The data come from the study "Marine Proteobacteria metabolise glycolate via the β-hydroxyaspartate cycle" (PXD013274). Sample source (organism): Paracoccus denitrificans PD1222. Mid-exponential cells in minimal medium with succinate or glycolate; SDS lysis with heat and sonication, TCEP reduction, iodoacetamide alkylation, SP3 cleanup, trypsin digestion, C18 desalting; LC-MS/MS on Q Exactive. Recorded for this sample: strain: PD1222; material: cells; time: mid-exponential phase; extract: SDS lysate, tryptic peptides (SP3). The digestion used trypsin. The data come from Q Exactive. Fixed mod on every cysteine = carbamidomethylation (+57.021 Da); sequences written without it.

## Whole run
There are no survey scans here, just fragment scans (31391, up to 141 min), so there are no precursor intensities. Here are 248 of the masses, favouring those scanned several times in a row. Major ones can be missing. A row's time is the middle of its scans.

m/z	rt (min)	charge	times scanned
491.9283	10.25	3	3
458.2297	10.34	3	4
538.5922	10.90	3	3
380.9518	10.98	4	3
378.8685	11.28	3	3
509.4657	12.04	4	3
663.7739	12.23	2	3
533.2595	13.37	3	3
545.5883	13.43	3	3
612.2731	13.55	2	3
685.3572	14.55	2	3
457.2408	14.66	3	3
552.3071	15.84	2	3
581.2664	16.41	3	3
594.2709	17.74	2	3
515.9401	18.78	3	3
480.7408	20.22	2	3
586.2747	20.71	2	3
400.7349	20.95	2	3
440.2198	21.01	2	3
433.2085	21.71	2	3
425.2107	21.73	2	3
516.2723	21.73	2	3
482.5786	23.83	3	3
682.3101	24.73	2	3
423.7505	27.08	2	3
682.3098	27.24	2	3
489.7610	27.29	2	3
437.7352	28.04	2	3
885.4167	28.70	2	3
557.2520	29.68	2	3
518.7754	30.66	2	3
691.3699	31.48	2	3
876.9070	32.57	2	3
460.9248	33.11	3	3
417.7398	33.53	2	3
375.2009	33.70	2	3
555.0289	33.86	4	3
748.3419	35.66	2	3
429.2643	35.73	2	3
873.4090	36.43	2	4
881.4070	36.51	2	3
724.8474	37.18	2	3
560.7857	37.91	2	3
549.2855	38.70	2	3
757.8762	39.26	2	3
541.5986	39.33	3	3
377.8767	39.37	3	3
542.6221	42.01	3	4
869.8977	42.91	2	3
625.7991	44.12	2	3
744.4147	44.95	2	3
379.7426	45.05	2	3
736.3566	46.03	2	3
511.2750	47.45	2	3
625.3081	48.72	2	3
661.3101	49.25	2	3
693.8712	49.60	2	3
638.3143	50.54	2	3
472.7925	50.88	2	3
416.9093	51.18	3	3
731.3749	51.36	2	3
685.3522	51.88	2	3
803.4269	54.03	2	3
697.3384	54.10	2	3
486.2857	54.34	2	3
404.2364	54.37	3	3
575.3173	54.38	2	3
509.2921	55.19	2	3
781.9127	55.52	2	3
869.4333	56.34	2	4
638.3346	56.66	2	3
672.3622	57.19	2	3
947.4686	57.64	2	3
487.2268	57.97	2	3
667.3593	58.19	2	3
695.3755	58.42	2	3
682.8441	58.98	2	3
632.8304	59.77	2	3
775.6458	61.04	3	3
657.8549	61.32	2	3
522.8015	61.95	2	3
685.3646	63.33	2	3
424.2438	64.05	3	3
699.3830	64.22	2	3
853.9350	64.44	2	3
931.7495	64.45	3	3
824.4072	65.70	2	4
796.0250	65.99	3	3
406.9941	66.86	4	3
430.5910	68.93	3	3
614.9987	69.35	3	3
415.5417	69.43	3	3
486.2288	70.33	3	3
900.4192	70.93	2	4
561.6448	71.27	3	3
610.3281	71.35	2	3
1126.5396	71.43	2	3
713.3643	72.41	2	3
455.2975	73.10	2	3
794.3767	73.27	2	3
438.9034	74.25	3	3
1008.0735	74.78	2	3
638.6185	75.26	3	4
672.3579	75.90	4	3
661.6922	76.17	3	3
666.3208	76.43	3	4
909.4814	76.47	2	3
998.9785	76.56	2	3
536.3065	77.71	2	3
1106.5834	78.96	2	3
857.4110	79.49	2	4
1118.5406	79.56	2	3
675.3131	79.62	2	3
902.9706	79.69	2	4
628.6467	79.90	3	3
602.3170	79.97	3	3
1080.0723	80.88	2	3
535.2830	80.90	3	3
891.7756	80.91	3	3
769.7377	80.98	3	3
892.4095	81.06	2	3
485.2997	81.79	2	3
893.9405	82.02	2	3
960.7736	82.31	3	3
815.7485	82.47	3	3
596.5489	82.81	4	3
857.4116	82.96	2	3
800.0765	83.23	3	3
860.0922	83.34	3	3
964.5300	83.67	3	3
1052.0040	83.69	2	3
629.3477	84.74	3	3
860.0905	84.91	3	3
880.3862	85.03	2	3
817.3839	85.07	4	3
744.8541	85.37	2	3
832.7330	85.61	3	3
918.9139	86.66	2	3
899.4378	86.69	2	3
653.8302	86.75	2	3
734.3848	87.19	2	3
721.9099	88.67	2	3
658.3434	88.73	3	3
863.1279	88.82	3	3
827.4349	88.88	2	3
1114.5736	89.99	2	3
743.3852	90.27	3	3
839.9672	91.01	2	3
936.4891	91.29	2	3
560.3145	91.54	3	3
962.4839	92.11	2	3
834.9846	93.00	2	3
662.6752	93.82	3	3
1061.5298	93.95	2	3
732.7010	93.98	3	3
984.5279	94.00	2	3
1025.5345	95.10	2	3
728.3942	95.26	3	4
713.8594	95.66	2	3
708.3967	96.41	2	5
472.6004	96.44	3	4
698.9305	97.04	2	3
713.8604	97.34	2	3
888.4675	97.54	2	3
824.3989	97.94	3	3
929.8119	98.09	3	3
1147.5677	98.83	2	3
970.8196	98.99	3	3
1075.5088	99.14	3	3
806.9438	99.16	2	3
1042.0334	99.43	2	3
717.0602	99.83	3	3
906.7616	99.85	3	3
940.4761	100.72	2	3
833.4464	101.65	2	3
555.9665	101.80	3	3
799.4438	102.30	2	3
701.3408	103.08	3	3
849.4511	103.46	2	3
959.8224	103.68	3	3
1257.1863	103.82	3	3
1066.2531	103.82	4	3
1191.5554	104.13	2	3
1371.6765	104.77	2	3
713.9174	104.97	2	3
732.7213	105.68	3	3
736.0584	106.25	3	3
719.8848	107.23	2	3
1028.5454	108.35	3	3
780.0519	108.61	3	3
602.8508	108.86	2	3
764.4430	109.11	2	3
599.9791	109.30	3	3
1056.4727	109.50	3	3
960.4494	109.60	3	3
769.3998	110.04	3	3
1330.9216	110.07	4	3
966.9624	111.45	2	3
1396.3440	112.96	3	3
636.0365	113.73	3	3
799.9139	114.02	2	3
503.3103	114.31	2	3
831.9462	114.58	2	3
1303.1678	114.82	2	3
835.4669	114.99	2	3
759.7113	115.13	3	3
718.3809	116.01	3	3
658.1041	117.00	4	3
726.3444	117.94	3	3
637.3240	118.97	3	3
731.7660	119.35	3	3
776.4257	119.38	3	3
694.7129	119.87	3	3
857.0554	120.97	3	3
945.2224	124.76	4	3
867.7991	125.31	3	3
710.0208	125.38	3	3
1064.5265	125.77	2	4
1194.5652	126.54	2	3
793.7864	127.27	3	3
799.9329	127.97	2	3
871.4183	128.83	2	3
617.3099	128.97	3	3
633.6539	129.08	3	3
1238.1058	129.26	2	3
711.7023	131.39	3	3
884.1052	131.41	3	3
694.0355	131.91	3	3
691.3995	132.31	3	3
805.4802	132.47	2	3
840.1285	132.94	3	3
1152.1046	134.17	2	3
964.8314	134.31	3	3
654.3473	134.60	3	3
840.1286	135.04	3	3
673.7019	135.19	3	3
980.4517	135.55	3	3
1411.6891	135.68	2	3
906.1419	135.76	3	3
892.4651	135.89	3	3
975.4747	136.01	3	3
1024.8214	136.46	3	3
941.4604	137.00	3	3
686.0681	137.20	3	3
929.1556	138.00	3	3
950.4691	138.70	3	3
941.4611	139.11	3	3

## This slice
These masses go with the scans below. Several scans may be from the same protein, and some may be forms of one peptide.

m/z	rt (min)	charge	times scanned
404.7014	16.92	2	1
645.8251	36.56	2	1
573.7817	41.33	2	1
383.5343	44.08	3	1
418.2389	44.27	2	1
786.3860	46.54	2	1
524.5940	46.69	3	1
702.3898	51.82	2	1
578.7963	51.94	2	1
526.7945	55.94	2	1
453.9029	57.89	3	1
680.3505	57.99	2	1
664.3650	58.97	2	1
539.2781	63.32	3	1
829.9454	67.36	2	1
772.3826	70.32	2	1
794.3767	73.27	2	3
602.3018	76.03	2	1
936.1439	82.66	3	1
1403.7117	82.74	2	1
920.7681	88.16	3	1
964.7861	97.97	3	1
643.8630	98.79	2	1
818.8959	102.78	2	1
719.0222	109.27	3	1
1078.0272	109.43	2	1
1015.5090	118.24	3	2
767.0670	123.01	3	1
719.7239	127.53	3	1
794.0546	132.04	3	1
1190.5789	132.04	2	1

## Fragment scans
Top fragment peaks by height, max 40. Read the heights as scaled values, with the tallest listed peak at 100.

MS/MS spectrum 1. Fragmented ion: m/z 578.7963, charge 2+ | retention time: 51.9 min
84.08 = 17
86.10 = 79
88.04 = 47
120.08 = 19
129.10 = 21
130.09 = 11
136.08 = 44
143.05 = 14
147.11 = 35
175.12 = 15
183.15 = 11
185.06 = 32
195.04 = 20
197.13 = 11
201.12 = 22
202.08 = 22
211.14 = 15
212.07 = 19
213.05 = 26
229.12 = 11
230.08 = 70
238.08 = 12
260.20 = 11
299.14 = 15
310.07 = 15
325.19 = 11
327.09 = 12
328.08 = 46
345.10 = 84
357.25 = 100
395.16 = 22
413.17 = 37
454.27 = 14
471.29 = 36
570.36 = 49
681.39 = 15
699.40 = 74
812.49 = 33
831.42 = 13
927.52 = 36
Putative IDs:
1) DNDLEVNPLK, 99%
Fragment ions:
- y1, 147.11
- y2, 260.20
- y3, 357.25
- y4, 471.29
- y5, 570.36
- y6, 699.40
- y7, 812.49
- y8, 927.52
- b2, 230.08
- b3, 345.10
- y1-H2O, 129.10
- y1-NH3, 130.09
- y4-NH3, 454.27
- y6-H2O, 681.39
- b2-H2O, 212.07
- b2-NH3, 213.05
- b3-H2O, 327.09
- b3-NH3, 328.08
- a1, 88.04
- a2, 202.08
- int PL-CO, 183.15
- int DL-CO, 201.12
- int PL, 211.14
- int DL, 229.12
- int NPL, 325.19
- immonium K-NH3, 84.08
- immonium L/I, 86.10

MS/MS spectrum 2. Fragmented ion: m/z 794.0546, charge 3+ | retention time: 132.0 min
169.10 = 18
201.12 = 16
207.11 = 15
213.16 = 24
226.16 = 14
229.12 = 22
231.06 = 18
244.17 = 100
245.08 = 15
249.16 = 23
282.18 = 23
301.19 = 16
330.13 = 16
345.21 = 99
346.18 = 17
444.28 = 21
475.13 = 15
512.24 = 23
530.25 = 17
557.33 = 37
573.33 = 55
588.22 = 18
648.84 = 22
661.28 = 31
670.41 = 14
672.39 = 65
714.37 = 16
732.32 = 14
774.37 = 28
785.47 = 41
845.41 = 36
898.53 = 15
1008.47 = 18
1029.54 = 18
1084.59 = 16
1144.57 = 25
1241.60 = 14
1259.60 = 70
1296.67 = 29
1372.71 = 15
Putative IDs:
1) MSLEEAIAYIDDDELVEVTPK, 99%
Fragment ions:
- y2, 244.17
- y3, 345.21
- y4, 444.28
- y5, 573.33
- y6, 672.39
- y9, 1029.54
- y10, 1144.57
- y11, 1259.60
- b6, 661.28
- b7, 774.37
- b8, 845.41
- b9, 1008.47
- y2-H2O, 226.16
- int SL, 201.12
- int LV, 213.16
- int ID, 229.12
- int DD, 231.06
- int DE, 245.08
- int EEA, 330.13
- int DDDE, 475.13
Likely co-fragmented peptide: GSLPALVTPFTPDGELDLPALEK (3+, m/z 794.09): y5 557.33, y6 670.41, y10 1084.59, y12 1296.67

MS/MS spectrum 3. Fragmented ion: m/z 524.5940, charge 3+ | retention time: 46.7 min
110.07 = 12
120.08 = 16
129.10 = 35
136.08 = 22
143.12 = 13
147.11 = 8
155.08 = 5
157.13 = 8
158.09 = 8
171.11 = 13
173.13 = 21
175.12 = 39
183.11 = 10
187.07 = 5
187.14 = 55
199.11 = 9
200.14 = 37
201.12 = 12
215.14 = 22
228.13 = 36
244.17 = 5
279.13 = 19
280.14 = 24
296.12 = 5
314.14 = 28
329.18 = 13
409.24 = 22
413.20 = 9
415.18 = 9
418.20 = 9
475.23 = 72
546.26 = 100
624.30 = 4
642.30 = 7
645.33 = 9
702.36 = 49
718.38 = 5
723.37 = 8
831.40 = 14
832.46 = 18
Putative IDs:
1) NLTPTDVEGVAGNER, 99%
Fragment ions:
- y1, 175.12
- y3, 418.20
- y4, 475.23
- y5, 546.26
- y6, 645.33
- y7, 702.36
- y8, 831.40
- b2, 228.13
- b3, 329.18
- y1-NH3, 158.09
- b6-H2O, 624.30
- b7-H2O, 723.37
- a2, 200.14
- int VA-CO, 143.12
- int VA, 171.11
- int EG, 187.07
- int LT-CO, 187.14
- int TP, 199.11
- int LT, 215.14
- int PTD-H2O, 296.12
- int PTD, 314.14
- int PTDV, 413.20
- int TPTD, 415.18

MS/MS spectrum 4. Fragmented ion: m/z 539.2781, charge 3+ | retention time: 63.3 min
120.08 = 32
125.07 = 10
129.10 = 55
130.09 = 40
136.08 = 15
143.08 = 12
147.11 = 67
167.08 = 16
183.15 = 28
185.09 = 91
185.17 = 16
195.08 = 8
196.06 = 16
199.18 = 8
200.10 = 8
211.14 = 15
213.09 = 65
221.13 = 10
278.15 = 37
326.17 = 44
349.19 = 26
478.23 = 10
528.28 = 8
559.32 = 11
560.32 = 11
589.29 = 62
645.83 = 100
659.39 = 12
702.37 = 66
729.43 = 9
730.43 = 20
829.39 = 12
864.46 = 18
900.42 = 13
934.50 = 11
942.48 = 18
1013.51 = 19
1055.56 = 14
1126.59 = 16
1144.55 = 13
Putative IDs:
1) DPLLSRPEMVEAMK, 99%
Fragment ions:
- y1, 147.11
- y2, 278.15
- y3, 349.19
- y4, 478.23
- y10²⁺, 589.29
- y11²⁺, 645.83
- y12²⁺, 702.37
- b2, 213.09
- b3, 326.17
- y1-H2O, 129.10
- y1-NH3, 130.09
- b2-H2O, 195.08
- a2, 185.09
- int PL-CO, 183.15
- int PL, 211.14

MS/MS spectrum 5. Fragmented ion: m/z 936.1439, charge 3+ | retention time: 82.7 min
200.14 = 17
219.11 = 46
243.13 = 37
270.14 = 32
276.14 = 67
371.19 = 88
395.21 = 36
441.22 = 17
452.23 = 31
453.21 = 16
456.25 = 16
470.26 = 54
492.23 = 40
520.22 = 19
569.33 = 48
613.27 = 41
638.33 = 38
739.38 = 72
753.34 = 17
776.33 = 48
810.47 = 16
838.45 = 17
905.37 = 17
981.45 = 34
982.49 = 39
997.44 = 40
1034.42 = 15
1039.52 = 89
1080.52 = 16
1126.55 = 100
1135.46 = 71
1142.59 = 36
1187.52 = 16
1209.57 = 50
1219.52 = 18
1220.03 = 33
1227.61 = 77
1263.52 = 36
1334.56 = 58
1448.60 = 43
Putative IDs:
1) IEQVVLQQNVQNWTSGGSVTSVNYR, 99%
Fragment ions:
- y3, 452.23
- y5, 638.33
- y6, 739.38
- y7, 838.45
- y9, 982.49
- y10, 1039.52
- y11, 1126.55
- y12, 1227.61
- b2, 243.13
- b3, 371.19
- b4, 470.26
- b5, 569.33
- b7, 810.47
- y12-H2O, 1209.57
- int EQVV, 456.25
Likely co-fragmented peptide: AFGFNAQTEEYGDM(ox)FK (2+, m/z 935.90): b2 219.11, b3 276.14, y3 441.22, y5 613.27, y6 776.33, y7 905.37, y8 1034.42, y9 1135.46, y10 1263.52, y11 1334.56, y12 1448.60

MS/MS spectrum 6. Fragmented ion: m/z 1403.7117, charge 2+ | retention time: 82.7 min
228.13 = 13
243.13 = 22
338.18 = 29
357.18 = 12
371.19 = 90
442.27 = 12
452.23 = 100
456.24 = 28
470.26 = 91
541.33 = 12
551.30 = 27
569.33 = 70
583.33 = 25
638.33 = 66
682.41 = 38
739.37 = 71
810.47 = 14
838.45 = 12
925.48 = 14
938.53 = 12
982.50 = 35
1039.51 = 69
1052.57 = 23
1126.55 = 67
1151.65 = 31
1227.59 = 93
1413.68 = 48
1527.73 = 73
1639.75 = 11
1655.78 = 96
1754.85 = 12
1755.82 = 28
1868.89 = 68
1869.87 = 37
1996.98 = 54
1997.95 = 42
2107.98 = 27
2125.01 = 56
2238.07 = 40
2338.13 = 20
The same neutral mass as scan 5, in a different charge state and at about the same time. The peaks in common include scan 5's y3, y5, y6, y7, y9, y10, y11 and y12.
Putative IDs:
1) IEQVVLQQNVQNWTSGGSVTSVNYR, 99%
Fragment ions:
- y2, 338.18
- y3, 452.23
- y4, 551.30
- y5, 638.33
- y6, 739.37
- y7, 838.45
- y8, 925.48
- y9, 982.50
- y10, 1039.51
- y11, 1126.55
- y12, 1227.59
- y13, 1413.68
- y14, 1527.73
- y15, 1655.78
- y16, 1754.85
- y17, 1868.89
- y18, 1996.98
- y19, 2125.01
- y20, 2238.07
- b2, 243.13
- b3, 371.19
- b4, 470.26
- b5, 569.33
- b6, 682.41
- b7, 810.47
- b8, 938.53
- b9, 1052.57
- b10, 1151.65
- y19-NH3, 2107.98
- b22-NH3, 2338.13
- a4, 442.27
- a5, 541.33
- int QV, 228.13
- int EQV, 357.18
- int EQVV, 456.24

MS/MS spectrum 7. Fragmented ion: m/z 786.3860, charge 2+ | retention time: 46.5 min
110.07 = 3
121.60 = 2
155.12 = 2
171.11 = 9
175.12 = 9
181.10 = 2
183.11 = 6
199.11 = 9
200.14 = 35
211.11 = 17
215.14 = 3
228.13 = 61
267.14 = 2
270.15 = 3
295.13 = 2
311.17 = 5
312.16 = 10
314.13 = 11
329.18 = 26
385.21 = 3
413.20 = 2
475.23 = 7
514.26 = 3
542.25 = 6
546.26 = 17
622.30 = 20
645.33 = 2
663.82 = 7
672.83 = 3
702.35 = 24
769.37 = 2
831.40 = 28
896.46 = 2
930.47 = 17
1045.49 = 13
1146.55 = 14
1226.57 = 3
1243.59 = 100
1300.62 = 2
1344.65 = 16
Same neutral mass as scan 3, at another charge and at about the same time. The peaks in common include scan 3's b2, b3, y1, y4, y5, y6, y7 and y8.
Putative IDs:
1) NLTPTDVEGVAGNER, 99%
Fragment ions:
- y1, 175.12
- y4, 475.23
- y5, 546.26
- y6, 645.33
- y7, 702.35
- y8, 831.40
- y9, 930.47
- y10, 1045.49
- y11, 1146.55
- y12, 1243.59
- y12²⁺, 622.30
- y13, 1344.65
- y13²⁺, 672.83
- b2, 228.13
- b3, 329.18
- y12-NH3, 1226.57
- y13-H2O²⁺, 663.82
- b2-NH3, 211.11
- b3-H2O, 311.17
- b3-NH3, 312.16
- a2, 200.14
- int VA, 171.11
- int TP-H2O, 181.10
- int TP, 199.11
- int LT, 215.14
- int PTD, 314.13
- int VEGV, 385.21
- int PTDV, 413.20
- int PTDVE, 542.25

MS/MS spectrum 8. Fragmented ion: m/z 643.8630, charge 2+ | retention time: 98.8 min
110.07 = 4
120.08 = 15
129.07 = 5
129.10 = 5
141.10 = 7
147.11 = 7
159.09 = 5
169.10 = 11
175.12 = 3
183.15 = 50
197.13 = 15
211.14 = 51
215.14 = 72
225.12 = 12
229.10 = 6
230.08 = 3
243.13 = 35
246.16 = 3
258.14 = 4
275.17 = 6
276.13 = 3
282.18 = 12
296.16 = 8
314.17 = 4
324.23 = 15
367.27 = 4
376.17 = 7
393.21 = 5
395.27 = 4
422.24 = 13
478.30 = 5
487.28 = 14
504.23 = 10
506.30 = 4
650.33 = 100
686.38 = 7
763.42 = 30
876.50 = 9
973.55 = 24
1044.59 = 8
Putative IDs:
1) EIAPIIPMFQK, 99%
Fragment ions:
- y1, 147.11
- y2, 275.17
- y3, 422.24
- y5, 650.33
- y6, 763.42
- y7, 876.50
- y8, 973.55
- y8²⁺, 487.28
- y9, 1044.59
- b2, 243.13
- b3, 314.17
- y1-H2O, 129.10
- y2-NH3, 258.14
- b2-H2O, 225.12
- b3-H2O, 296.16
- b4-H2O, 393.21
- b5-H2O, 506.30
- a2, 215.14
- int AP-CO, 141.10
- int AP, 169.10
- int PI-CO, 183.15
- int PI, 211.14
- int PM, 229.10
- int FQ, 276.13
- int IAP, 282.18
- int PII, 324.23
- int PMF, 376.17
- int IAPI, 395.27
- int PMFQ, 504.23
- immonium F, 120.08

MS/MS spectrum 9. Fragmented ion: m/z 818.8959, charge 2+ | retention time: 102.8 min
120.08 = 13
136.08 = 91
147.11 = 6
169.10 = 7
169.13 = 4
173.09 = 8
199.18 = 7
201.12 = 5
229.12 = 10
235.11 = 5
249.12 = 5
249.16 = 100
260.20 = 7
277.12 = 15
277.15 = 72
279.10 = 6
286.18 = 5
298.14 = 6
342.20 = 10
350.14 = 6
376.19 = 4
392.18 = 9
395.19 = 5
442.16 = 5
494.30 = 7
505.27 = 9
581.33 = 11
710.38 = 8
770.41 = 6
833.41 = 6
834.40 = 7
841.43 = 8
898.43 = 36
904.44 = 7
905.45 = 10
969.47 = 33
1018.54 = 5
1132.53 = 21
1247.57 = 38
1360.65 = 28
Putative IDs:
1) YLIDYAGMESSFLK, 90%
Fragment ions:
- y1, 147.11
- y2, 260.20
- y4, 494.30
- y5, 581.33
- y6, 710.38
- y8, 898.43
- y9, 969.47
- y10, 1132.53
- y11, 1247.57
- y12, 1360.65
- b2, 277.15
- b4, 505.27
- a2, 249.16
- int ID-CO, 201.12
- int ID, 229.12
- int YA, 235.11
- int DY, 279.10
- int LID, 342.20
- int DYA, 350.14
- int IDY, 392.18
- immonium F, 120.08
- immonium Y, 136.08

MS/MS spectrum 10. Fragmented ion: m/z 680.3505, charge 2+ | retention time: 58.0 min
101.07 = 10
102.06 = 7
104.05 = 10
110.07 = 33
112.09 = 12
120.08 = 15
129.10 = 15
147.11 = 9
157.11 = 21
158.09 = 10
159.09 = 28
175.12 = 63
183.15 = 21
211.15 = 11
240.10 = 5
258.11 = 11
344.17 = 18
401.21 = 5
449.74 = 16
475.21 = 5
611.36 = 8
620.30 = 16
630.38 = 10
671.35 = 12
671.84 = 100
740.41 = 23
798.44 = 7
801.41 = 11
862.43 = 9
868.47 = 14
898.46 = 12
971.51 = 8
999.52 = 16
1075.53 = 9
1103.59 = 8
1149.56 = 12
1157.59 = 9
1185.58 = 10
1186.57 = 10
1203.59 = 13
Putative IDs:
1) RQNVLEQMWR, 99%
Fragment ions:
- y1, 175.12
- y4, 620.30
- y6, 862.43
- y8, 1075.53
- y9, 1203.59
- b5, 611.36
- b6, 740.41
- b7, 868.47
- b8, 999.52
- b9, 1185.58
- y1-H2O, 157.11
- y1-NH3, 158.09
- y2-NH3, 344.17
- y3-NH3, 475.21
- y9-NH3, 1186.57
- a8, 971.51
- a9, 1157.59
- precursor-H2O²⁺, 671.35
- precursor-NH3²⁺, 671.84
- int EQ-H2O, 240.10
- int EQ, 258.11
- immonium Q, 101.07
- immonium E, 102.06
- immonium M, 104.05
- immonium R-NH3, 112.09
- immonium W, 159.09

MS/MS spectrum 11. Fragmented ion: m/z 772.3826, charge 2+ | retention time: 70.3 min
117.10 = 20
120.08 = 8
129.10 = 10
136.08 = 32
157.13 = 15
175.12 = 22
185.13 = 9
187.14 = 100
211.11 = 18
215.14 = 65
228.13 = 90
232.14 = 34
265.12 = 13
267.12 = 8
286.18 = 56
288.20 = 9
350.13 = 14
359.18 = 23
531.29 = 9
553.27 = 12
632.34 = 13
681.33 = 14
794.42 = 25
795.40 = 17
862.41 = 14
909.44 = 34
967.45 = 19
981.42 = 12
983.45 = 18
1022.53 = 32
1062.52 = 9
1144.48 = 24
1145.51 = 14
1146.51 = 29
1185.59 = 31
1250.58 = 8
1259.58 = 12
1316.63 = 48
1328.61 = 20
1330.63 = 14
Putative IDs:
1) VQMYLDIQSQYR, 99%
Fragment ions:
- y1, 175.12
- y4, 553.27
- y5, 681.33
- y6, 794.42
- y7, 909.44
- y8, 1022.53
- y9, 1185.59
- y10, 1316.63
- b2, 228.13
- b3, 359.18
- b2-NH3, 211.11
- immonium Y, 136.08

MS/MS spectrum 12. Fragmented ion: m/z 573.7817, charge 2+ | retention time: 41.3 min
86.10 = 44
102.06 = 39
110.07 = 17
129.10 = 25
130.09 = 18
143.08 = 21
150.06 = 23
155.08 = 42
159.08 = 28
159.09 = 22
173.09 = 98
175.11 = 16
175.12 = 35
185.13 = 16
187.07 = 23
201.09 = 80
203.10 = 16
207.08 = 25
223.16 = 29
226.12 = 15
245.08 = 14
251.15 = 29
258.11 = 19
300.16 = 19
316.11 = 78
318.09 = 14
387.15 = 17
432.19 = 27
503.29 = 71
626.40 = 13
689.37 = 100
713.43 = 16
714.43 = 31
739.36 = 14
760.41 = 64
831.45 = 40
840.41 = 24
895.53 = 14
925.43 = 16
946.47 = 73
Putative IDs:
1) AEDAAWSLQR, 99%
Fragment ions:
- y1, 175.12
- y4, 503.29
- y5, 689.37
- y6, 760.41
- y7, 831.45
- y8, 946.47
- b2, 201.09
- b3, 316.11
- b4, 387.15
- a2, 173.09
- int AA, 143.08
- int DA-CO, 159.08
- int DA, 187.07
- int ED, 245.08
- int DAA, 258.11
- immonium L/I, 86.10
- immonium E, 102.06
- immonium W, 159.09

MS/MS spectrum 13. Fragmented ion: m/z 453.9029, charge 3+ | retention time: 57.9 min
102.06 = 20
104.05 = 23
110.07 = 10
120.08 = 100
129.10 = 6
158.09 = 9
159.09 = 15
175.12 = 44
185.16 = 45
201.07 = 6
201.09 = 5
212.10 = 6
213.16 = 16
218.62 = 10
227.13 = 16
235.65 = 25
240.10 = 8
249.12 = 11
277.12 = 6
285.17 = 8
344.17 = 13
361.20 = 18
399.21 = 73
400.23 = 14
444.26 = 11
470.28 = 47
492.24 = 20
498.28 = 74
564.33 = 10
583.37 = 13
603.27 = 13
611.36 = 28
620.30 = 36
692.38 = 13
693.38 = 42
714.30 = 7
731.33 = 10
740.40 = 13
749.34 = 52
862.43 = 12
Same neutral mass as scan 10, at another charge and at about the same time. Shared peaks include scan 10's b5, b6, y1, y4 and y6.
Putative IDs:
1) RQNVLEQMWR, 99%
Fragment ions:
- y1, 175.12
- y2, 361.20
- y3, 492.24
- y4, 620.30
- y5, 749.34
- y6, 862.43
- b2, 285.17
- b3, 399.21
- b4, 498.28
- b5, 611.36
- b6, 740.40
- y1-NH3, 158.09
- y2-NH3, 344.17
- y4-NH3, 603.27
- y5-H2O, 731.33
- a4, 470.28
- a5, 583.37
- int VL-CO, 185.16
- int VL, 213.16
- immonium E, 102.06
- immonium M, 104.05
- immonium W, 159.09

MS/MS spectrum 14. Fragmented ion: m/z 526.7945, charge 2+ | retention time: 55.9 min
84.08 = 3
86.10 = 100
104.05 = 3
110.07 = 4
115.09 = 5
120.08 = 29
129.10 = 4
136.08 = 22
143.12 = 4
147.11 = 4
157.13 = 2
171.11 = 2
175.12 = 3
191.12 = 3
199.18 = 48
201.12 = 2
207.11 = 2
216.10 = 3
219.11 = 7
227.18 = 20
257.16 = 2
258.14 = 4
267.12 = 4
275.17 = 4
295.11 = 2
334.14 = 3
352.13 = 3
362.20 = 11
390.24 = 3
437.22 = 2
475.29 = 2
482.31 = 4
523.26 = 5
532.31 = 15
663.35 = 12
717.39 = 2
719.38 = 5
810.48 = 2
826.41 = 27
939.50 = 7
Putative IDs:
1) ILYMGLSQK, 99%
Fragment ions:
- y1, 147.11
- y2, 275.17
- y3, 362.20
- y4, 475.29
- y5, 532.31
- y6, 663.35
- y7, 826.41
- y8, 939.50
- b2, 227.18
- b3, 390.24
- y1-H2O, 129.10
- y2-H2O, 257.16
- y2-NH3, 258.14
- a2, 199.18
- int GL-CO, 143.12
- int GL, 171.11
- int LS, 201.12
- int SQ, 216.10
- int YM-CO, 267.12
- int YM, 295.11
- int YMG, 352.13
- immonium K-NH3, 84.08
- immonium L/I, 86.10
- immonium M, 104.05
- immonium Y, 136.08

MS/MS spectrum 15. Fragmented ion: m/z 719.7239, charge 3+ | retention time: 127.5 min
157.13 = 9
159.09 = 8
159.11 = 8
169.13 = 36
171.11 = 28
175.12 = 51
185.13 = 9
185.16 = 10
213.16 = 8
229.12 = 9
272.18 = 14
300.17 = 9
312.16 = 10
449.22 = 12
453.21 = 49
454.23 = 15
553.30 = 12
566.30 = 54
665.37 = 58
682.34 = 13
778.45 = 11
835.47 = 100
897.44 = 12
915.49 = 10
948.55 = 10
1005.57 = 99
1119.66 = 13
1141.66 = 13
Putative IDs:
1) AAPVDAAVENTLGLGLVLYDR, 90%
Fragment ions:
- y1, 175.12
- y3, 453.21
- y4, 566.30
- y5, 665.37
- y6, 778.45
- y7, 835.47
- y8, 948.55
- y9, 1005.57
- b5, 454.23
- int AV, 171.11
- int LV-CO, 185.16
- int LV, 213.16
- int VE, 229.12
- int PVD, 312.16
- int PVDAAV, 553.30

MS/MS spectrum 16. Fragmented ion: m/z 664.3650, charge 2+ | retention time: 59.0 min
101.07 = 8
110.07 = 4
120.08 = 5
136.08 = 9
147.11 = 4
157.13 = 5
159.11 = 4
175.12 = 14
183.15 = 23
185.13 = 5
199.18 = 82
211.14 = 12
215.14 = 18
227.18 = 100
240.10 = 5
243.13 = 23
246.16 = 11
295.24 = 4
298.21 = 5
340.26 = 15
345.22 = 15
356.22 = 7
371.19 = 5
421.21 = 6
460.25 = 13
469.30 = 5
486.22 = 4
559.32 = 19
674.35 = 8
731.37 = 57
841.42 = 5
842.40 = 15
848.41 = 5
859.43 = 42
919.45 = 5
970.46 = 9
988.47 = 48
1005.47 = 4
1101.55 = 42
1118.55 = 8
Putative IDs:
1) LLLEQGDVDVAR, 99%
Fragment ions:
- y1, 175.12
- y2, 246.16
- y3, 345.22
- y4, 460.25
- y5, 559.32
- y6, 674.35
- y7, 731.37
- y8, 859.43
- y9, 988.47
- y10, 1101.55
- b2, 227.18
- b3, 340.26
- b4, 469.30
- y8-H2O, 841.42
- y8-NH3, 842.40
- y8-H2O²⁺, 421.21
- y9-H2O, 970.46
- y9-NH3²⁺, 486.22
- a2, 199.18
- int LE-CO, 215.14
- int LE, 243.13
- int LLE, 356.22
- int LEQ, 371.19
- immonium Q, 101.07

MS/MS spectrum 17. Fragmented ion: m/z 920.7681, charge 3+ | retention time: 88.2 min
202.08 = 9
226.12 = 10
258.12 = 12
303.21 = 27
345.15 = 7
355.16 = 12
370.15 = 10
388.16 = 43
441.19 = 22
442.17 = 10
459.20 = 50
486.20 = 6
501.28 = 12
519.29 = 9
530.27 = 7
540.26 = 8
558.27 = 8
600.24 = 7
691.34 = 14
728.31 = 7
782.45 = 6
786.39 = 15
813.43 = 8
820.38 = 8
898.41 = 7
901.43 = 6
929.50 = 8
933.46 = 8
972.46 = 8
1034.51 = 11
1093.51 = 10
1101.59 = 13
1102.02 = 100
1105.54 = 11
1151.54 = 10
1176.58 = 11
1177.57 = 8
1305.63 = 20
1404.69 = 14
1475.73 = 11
Putative IDs:
1) NSWAVPQEMNQAVEAATLEGDTDKR, 99%
Fragment ions:
- y2, 303.21
- y4, 519.29
- y6, 691.34
- y7, 820.38
- y8, 933.46
- y9, 1034.51
- y10, 1105.54
- y11, 1176.58
- y12, 1305.63
- y13, 1404.69
- y14, 1475.73
- y20²⁺, 1102.02
- y21²⁺, 1151.54
- b2, 202.08
- b3, 388.16
- b4, 459.20
- b5, 558.27
- y4-H2O, 501.28
- y20-NH3²⁺, 1093.51
- b3-H2O, 370.15
- b4-H2O, 441.19
- b4-NH3, 442.17
- b5-H2O, 540.26
- a5, 530.27
- int PQ, 226.12
- int WA, 258.12
- int SWA, 345.15
- int PQE, 355.16
- int PQEM, 486.20
- int PQEMN, 600.24
- int PQEMNQ, 728.31

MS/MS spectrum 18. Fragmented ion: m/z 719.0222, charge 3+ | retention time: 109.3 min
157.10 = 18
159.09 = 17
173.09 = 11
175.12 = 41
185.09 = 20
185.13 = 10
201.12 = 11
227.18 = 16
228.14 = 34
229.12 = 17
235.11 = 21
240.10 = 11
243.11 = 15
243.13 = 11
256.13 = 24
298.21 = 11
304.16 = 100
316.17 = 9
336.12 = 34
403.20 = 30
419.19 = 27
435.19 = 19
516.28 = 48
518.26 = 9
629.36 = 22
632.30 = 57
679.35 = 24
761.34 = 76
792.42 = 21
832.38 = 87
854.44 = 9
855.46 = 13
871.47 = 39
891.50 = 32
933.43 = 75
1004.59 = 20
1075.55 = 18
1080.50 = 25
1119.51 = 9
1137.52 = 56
Putative IDs:
1) SPAFILNQFGFTAENVDER, 99%
Fragment ions:
- y1, 175.12
- y2, 304.16
- y3, 419.19
- y4, 518.26
- y5, 632.30
- y6, 761.34
- y7, 832.38
- y8, 933.43
- y9, 1080.50
- y10, 1137.52
- b2, 185.09
- b3, 256.13
- b4, 403.20
- b5, 516.28
- b6, 629.36
- b8, 871.47
- b10, 1075.55
- y10-H2O, 1119.51
- b8-NH3, 854.44
- a2, 157.10
- a3, 228.14
- int TA, 173.09
- int IL, 227.18
- int NQ, 243.11
- int PAF, 316.17

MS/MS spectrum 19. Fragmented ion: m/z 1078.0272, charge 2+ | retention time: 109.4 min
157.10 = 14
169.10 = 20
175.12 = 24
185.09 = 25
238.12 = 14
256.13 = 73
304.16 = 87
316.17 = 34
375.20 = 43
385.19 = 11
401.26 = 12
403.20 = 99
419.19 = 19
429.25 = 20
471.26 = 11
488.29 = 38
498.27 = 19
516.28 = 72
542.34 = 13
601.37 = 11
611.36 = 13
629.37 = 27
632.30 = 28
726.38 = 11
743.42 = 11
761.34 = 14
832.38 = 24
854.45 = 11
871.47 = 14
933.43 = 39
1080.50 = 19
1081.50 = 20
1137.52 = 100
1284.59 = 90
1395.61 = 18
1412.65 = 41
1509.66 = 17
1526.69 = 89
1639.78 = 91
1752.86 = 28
The same neutral mass as scan 18, in a different charge state and at about the same time. Recurring here: scan 18's y2, y3, y5, y6, y7, y8, y9 and y10.
Putative IDs:
1) SPAFILNQFGFTAENVDER, 99%
Fragment ions:
- y1, 175.12
- y2, 304.16
- y3, 419.19
- y5, 632.30
- y6, 761.34
- y7, 832.38
- y8, 933.43
- y9, 1080.50
- y10, 1137.52
- y11, 1284.59
- y12, 1412.65
- y13, 1526.69
- y14, 1639.78
- y15, 1752.86
- b2, 185.09
- b3, 256.13
- b4, 403.20
- b5, 516.28
- b6, 629.37
- b7, 743.42
- b8, 871.47
- y12-NH3, 1395.61
- y13-NH3, 1509.66
- b3-H2O, 238.12
- b4-H2O, 385.19
- b5-H2O, 498.27
- b6-H2O, 611.36
- b7-NH3, 726.38
- b8-NH3, 854.45
- a2, 157.10
- a4, 375.20
- a5, 488.29
- a6, 601.37
- int PA, 169.10
- int PAF, 316.17
- int PAFI, 429.25
- int PAFIL, 542.34
- y9 iso1, 1081.50

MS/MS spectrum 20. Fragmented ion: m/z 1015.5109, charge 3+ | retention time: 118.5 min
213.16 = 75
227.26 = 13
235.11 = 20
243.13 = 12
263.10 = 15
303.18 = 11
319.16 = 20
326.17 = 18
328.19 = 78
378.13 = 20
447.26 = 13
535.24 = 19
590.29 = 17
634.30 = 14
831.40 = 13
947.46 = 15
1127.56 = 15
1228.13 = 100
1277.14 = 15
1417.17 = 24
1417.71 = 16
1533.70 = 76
Putative IDs:
1) LVDFDPLDLNAGIKPSLAESWEVSEDGK, 90%
Fragment ions:
- y3, 319.16
- y5, 535.24
- y6, 634.30
- y14, 1533.70
- y15²⁺, 831.40
- y23²⁺, 1228.13
- b2, 213.16
- b3, 328.19
- b5, 590.29
- int DF-CO, 235.11
- int DF, 263.10
- int DPL, 326.17
- int DFD, 378.13

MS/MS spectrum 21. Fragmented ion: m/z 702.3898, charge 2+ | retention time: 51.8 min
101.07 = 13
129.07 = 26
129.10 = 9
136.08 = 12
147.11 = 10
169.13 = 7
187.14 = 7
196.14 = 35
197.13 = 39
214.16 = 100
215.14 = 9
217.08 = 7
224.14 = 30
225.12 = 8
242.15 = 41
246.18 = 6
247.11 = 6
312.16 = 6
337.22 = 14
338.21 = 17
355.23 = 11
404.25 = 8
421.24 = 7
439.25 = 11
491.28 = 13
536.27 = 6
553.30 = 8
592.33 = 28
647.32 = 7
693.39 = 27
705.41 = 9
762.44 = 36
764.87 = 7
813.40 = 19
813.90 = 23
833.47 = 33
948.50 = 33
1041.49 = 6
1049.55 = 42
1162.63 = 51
Putative IDs:
1) QILTDAGITSGTVK, 99%
Fragment ions:
- y1, 147.11
- y2, 246.18
- y4, 404.25
- y5, 491.28
- y6, 592.33
- y7, 705.41
- y8, 762.44
- y9, 833.47
- y10, 948.50
- y11, 1049.55
- y12, 1162.63
- b2, 242.15
- b3, 355.23
- y1-H2O, 129.10
- b2-H2O, 224.14
- b2-NH3, 225.12
- b3-H2O, 337.22
- b3-NH3, 338.21
- b4-NH3, 439.25
- b5-H2O, 553.30
- a1, 101.07
- a2, 214.16
- precursor-H2O²⁺, 693.39
- int AG, 129.07
- int LT-CO, 187.14
- int LT-H2O, 197.13
- int LT, 215.14
- int TD, 217.08

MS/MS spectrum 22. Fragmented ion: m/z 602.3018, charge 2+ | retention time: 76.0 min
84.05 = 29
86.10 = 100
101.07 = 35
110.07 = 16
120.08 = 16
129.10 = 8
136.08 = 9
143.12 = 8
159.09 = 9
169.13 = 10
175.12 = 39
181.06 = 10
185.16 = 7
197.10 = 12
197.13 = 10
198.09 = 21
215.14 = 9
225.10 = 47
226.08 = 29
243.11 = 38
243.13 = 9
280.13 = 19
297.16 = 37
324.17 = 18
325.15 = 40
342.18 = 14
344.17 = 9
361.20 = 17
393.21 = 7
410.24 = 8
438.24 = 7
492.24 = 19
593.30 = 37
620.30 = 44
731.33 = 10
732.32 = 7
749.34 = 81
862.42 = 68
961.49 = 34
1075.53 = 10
Relative to scan 10, the neutral mass is about 156.10 Da lighter. Shared peaks include scan 10's y1, y4, y6 and y8.
Putative IDs:
1) QNVLEQMWR, 99%
Fragment ions:
- y1, 175.12
- y2, 361.20
- y3, 492.24
- y4, 620.30
- y5, 749.34
- y6, 862.42
- y7, 961.49
- y8, 1075.53
- b2, 243.11
- b3, 342.18
- y2-NH3, 344.17
- y5-H2O, 731.33
- y5-NH3, 732.32
- b2-H2O, 225.10
- b2-NH3, 226.08
- b3-H2O, 324.17
- b3-NH3, 325.15
- b4-NH3, 438.24
- a1, 101.07
- precursor-H2O²⁺, 593.30
- int LE-CO, 215.14
- int LE, 243.13
- immonium E-H2O, 84.05
- immonium L/I, 86.10
- immonium W, 159.09

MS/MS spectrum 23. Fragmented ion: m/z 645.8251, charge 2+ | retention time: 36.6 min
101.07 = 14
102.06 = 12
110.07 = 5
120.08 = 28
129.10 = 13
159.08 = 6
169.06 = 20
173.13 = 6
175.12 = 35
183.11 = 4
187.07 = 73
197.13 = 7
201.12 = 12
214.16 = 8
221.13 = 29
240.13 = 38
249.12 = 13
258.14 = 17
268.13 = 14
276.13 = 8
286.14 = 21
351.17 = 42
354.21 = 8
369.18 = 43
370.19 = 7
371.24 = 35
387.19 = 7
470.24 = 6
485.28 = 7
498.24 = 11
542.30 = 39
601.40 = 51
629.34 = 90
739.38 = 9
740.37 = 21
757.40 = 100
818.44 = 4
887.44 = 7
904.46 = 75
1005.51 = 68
Putative IDs:
1) EGVTFQSGNPVR, 99%
Fragment ions:
- y1, 175.12
- y3, 371.24
- y4, 485.28
- y5, 542.30
- y6, 629.34
- y7, 757.40
- y8, 904.46
- y9, 1005.51
- b2, 187.07
- b3, 286.14
- b4, 387.19
- y3-NH3, 354.21
- y7-H2O, 739.38
- y7-NH3, 740.37
- y8-NH3, 887.44
- b2-H2O, 169.06
- b3-H2O, 268.13
- b4-H2O, 369.18
- a1, 102.06
- a2, 159.08
- a3, 258.14
- int VT-CO, 173.13
- int VT-H2O, 183.11
- int PV, 197.13
- int VT, 201.12
- int TF-CO, 221.13
- int TF, 249.12
- int FQ, 276.13
- immonium Q, 101.07
- immonium F, 120.08

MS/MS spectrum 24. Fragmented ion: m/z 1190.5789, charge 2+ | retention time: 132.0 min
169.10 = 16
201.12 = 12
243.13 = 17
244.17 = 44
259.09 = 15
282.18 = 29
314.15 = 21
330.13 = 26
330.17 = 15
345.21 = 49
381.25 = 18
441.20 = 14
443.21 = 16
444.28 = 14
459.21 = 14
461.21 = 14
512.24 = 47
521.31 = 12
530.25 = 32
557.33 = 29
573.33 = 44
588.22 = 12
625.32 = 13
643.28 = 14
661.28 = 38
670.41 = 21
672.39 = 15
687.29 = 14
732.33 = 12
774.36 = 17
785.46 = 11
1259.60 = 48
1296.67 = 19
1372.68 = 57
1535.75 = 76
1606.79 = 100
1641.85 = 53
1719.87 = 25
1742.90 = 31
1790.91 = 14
Same neutral mass as scan 2, in a different charge state and at about the same time. Shared peaks include scan 2's b6, b7, y2, y3, y4, y5, y6 and y11.
Putative IDs:
1) MSLEEAIAYIDDDELVEVTPK, 99%
Fragment ions:
- y2, 244.17
- y3, 345.21
- y4, 444.28
- y5, 573.33
- y6, 672.39
- y11, 1259.60
- y12, 1372.68
- y13, 1535.75
- y14, 1606.79
- y15, 1719.87
- y16, 1790.91
- b4, 461.21
- b6, 661.28
- b7, 774.36
- b3-H2O, 314.15
- b6-H2O, 643.28
- int SL, 201.12
- int LE, 243.13
- int EE, 259.09
- int EEA, 330.13
- int SLE, 330.17
- int SLEE, 459.21

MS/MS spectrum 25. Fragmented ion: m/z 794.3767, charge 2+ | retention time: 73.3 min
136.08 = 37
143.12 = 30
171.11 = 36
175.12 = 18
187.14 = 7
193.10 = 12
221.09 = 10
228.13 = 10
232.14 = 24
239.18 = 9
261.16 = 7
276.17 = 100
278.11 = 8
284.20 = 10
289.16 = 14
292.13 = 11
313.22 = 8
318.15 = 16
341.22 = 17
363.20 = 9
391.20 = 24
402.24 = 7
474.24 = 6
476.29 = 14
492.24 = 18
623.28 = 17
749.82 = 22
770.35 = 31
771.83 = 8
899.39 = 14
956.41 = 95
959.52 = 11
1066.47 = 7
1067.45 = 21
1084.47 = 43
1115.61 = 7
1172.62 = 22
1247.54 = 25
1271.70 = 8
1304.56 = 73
Putative IDs:
1) GLIGYQGEFMTDTR, 99%
Fragment ions:
- y1, 175.12
- y2, 276.17
- y3, 391.20
- y4, 492.24
- y5, 623.28
- y6, 770.35
- y7, 899.39
- y8, 956.41
- y9, 1084.47
- y10, 1247.54
- y11, 1304.56
- b2, 171.11
- b3, 284.20
- b4, 341.22
- y4-H2O, 474.24
- y9-H2O, 1066.47
- y9-NH3, 1067.45
- a2, 143.12
- a4, 313.22
- int GY-CO, 193.10
- int GY, 221.09
- int YQ, 292.13
- immonium Y, 136.08

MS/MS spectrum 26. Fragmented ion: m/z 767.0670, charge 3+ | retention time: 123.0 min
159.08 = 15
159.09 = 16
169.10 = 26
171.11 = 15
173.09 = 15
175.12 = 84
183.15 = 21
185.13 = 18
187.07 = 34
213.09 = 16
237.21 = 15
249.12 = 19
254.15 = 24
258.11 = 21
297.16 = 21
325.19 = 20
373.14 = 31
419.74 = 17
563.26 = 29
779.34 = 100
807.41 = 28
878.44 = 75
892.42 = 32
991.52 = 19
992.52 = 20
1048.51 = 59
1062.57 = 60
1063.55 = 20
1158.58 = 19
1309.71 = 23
Putative IDs:
1) LGTAVLMISHDLGVISELCDR, 90%
Fragment ions:
- y1, 175.12
- y4, 563.26
- y6, 779.34
- y7, 892.42
- y9, 1048.51
- y14²⁺, 807.41
- b2, 171.11
- b3-H2O, 254.15
- b4-H2O, 325.19
- int GT, 159.08
- int TA, 173.09

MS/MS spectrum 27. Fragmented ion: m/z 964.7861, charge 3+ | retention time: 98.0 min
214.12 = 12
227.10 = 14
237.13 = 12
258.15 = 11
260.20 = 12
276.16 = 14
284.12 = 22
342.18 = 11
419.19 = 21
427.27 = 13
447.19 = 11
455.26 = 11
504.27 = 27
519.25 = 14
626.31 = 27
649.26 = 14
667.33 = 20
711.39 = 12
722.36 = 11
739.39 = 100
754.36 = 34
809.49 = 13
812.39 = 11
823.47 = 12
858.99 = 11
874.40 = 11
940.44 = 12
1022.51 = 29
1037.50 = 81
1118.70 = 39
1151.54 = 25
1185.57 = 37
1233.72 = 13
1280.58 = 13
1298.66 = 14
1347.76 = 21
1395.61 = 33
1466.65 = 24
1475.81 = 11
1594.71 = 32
Putative IDs:
1) VHQNFLPEGYLGAADENPWSYDIEK, 99%
Fragment ions:
- y2, 276.16
- y4, 504.27
- y5, 667.33
- y6, 754.36
- y7, 940.44
- y8, 1037.50
- y8²⁺, 519.25
- y9, 1151.54
- y10, 1280.58
- y11, 1395.61
- y12, 1466.65
- y14, 1594.71
- b2, 237.13
- b5, 626.31
- b6, 739.39
- b9, 1022.51
- b10, 1185.57
- b11, 1298.66
- y2-H2O, 258.15
- b6-NH3, 722.36
- a6, 711.39
- int PE, 227.10
- int PEGY, 447.19
- int PWSYD, 649.26
Likely co-fragmented peptide: AAAAGLQNDPVLHDLALLK (2+, m/z 965.54): b3 214.12, y2 260.20, b5 342.18, b6 455.26, y7 809.49, b9 812.39, y10 1118.70, y11 1233.72, y12 1347.76

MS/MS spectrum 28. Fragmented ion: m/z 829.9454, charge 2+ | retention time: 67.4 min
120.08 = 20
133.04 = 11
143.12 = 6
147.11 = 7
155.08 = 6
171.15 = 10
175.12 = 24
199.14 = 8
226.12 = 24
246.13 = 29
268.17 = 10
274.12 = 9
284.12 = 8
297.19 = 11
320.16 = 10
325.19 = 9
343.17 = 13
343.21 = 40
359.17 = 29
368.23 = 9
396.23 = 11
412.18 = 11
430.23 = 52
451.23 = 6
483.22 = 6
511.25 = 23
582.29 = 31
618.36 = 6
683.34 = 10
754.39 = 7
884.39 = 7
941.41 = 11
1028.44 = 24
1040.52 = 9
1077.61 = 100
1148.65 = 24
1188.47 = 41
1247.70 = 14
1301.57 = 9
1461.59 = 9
Putative IDs:
1) ADPGAVAPILAPAGDPAR, 90%
Fragment ions:
- y1, 175.12
- y3, 343.21
- y7, 683.34
- y8, 754.39
- y11, 1077.61
- y12, 1148.65
- y13, 1247.70
- b3, 284.12
- b5, 412.18
- b6, 511.25
- b7, 582.29
- int PG, 155.08
- int PGA, 226.12
- int VAP, 268.17
- int PGAV, 325.19
- int PGAVA, 396.23
Likely co-fragmented peptide: VVCICSGGNFDFER (2+, m/z 830.37): b2 199.14, b3 359.17, y3 451.23, y7 884.39, y8 941.41, y9 1028.44, y10 1188.47, y12 1461.59

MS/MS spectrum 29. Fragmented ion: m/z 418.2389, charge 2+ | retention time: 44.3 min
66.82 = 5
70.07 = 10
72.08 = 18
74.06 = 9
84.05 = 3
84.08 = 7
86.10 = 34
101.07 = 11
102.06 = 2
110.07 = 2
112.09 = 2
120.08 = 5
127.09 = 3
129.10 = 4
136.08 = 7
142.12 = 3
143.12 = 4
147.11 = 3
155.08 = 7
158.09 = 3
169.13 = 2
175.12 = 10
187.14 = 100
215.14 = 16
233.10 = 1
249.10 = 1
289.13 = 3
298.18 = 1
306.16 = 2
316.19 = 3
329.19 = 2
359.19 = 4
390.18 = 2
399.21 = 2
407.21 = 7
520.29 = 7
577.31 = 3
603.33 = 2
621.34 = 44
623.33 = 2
Putative IDs:
1) TITLTMR, 99%
Fragment ions:
- y1, 175.12
- y2, 306.16
- y3, 407.21
- y4, 520.29
- y5, 621.34
- b2, 215.14
- b3, 316.19
- y1-NH3, 158.09
- y2-NH3, 289.13
- y3-NH3, 390.18
- y5-H2O, 603.33
- b3-H2O, 298.18
- a1, 74.06
- a2, 187.14
- int TM, 233.10
- immonium L/I, 86.10
- immonium R-NH3, 112.09

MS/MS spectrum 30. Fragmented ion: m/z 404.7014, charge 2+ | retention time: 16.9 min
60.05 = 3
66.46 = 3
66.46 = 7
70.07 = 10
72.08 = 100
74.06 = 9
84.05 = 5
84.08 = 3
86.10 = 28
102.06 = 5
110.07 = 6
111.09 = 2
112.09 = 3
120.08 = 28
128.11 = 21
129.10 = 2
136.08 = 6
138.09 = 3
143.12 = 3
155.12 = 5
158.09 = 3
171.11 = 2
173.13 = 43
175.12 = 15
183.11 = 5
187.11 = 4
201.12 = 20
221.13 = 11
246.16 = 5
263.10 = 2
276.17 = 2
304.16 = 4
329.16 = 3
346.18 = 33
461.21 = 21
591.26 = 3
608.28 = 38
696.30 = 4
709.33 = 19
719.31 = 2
Putative IDs:
1) VTFDGNR, 99%
Fragment ions:
- y1, 175.12
- y3, 346.18
- y4, 461.21
- y5, 608.28
- y6, 709.33
- b2, 201.12
- y1-NH3, 158.09
- y3-NH3, 329.16
- y5-NH3, 591.26
- b2-H2O, 183.11
- a2, 173.13
- int FD, 263.10
- immonium V, 72.08
- immonium T, 74.06
- immonium R-NH3, 112.09
- immonium F, 120.08

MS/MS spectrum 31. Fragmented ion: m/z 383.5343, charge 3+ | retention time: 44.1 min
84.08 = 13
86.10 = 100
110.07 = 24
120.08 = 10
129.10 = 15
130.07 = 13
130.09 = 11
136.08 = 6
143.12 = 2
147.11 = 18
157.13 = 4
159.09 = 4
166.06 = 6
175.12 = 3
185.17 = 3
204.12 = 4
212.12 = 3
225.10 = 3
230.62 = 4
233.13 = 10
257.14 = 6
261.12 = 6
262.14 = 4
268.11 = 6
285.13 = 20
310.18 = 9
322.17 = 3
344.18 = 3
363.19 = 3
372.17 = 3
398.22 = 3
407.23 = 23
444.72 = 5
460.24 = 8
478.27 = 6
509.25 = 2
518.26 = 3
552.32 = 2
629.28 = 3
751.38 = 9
Putative IDs:
1) IFHSWAPYK, 98%
Fragment ions:
- y1, 147.11
- y2, 310.18
- y3, 407.23
- y3²⁺, 204.12
- y4, 478.27
- y6, 751.38
- y7²⁺, 444.72
- y8²⁺, 518.26
- b3, 398.22
- y1-H2O, 129.10
- y1-NH3, 130.09
- y8-H2O²⁺, 509.25
- int HS, 225.10
- int PY-CO, 233.13
- int FH-CO, 257.14
- int PY, 261.12
- int FH, 285.13
- int FHS, 372.17
- immonium K-NH3, 84.08
- immonium L/I, 86.10
- immonium H, 110.07
- immonium F, 120.08
- immonium Y, 136.08
- immonium W, 159.09

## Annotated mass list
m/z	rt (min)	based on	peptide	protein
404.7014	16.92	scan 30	VTFDGNR	Extracellular solute-binding protein, family 5 (A1B1F9)
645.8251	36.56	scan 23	EGVTFQSGNPVR	Extracellular solute-binding protein, family 5 (A1B1F9)
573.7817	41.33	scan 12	AEDAAWSLQR	Extracellular solute-binding protein, family 5 (A1B1F9)
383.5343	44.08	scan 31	IFHSWAPYK	bipA
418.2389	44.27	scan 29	TITLTMR	Extracellular solute-binding protein, family 5 (A1B1F9)
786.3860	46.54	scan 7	NLTPTDVEGVAGNER	Extracellular solute-binding protein, family 5 (A1B1F9)
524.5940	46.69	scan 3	NLTPTDVEGVAGNER	Extracellular solute-binding protein, family 5 (A1B1F9)
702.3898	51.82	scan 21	QILTDAGITSGTVK	Extracellular solute-binding protein, family 5 (A1B1F9)
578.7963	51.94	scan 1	DNDLEVNPLK	bipA
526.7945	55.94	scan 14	ILYMGLSQK	Extracellular solute-binding protein, family 5 (A1B1F9)
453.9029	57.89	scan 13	RQNVLEQMWR	nqo10
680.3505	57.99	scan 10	RQNVLEQMWR	nqo10
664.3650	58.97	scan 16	LLLEQGDVDVAR	Extracellular solute-binding protein, family 5 (A1B1F9)
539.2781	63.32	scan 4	DPLLSRPEMVEAMK	Extracellular solute-binding protein, family 5 (A1B1F9)
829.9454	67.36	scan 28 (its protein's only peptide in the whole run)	ADPGAVAPILAPAGDPAR	EamA domain-containing protein (A1B1I5) (rests on one peptide)
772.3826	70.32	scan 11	VQMYLDIQSQYR	Extracellular solute-binding protein, family 5 (A1B1F9)
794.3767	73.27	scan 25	GLIGYQGEFMTDTR	bipA
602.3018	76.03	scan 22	QNVLEQMWR	nqo10
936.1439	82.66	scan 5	IEQVVLQQNVQNWTSGGSVTSVNYR	Extracellular solute-binding protein, family 5 (A1B1F9)
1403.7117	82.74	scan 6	IEQVVLQQNVQNWTSGGSVTSVNYR	Extracellular solute-binding protein, family 5 (A1B1F9)
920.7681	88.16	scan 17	NSWAVPQEMNQAVEAATLEGDTDKR	Extracellular solute-binding protein, family 5 (A1B1F9)
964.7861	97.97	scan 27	VHQNFLPEGYLGAADENPWSYDIEK	Extracellular solute-binding protein, family 5 (A1B1F9)
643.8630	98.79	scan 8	EIAPIIPMFQK	Extracellular solute-binding protein, family 5 (A1B1F9)
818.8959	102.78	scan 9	YLIDYAGMESSFLK	Extracellular solute-binding protein, family 5 (A1B1F9)
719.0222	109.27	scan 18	SPAFILNQFGFTAENVDER	Extracellular solute-binding protein, family 5 (A1B1F9)
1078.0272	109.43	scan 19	SPAFILNQFGFTAENVDER	Extracellular solute-binding protein, family 5 (A1B1F9)
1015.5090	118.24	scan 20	LVDFDPLDLNAGIKPSLAESWEVSEDGK	Extracellular solute-binding protein, family 5 (A1B1F9)
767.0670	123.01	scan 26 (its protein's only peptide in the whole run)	LGTAVLMISHDLGVISELCDR	Oligopeptide/dipeptide ABC transporter, ATPase subunit (A1AYK6) (rests on one peptide)
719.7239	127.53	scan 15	AAPVDAAVENTLGLGLVLYDR	nqo10
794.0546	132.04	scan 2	MSLEEAIAYIDDDELVEVTPK	bipA
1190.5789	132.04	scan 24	MSLEEAIAYIDDDELVEVTPK	bipA

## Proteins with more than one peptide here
- Scans 1, 2, 24, 25 and 31: 4 peptides of Large ribosomal subunit assembly factor BipA (bipA, A1B997). These scans cover residues 449-462, 470-478, 531-540 and 564-584 of its 606 residues.
- Scans 3, 4, 5, 6, 7, 8, 9, 11, 12, 14, 16, 17, 18, 19, 20, 21, 23, 27, 29 and 30: 17 peptides of Extracellular solute-binding protein, family 5 (Pden_1248, A1B1F9). These scans cover residues 71-127, 134-159, 256-282, 293-329, 334-358, 361-374 and 460-532 of its 537 residues.
- Scans 10, 13, 15 and 22: 3 peptides of NADH-quinone oxidoreductase chain 10 (nqo10, P29922). These scans cover residues 122-142 and 174-183 of its 200 residues.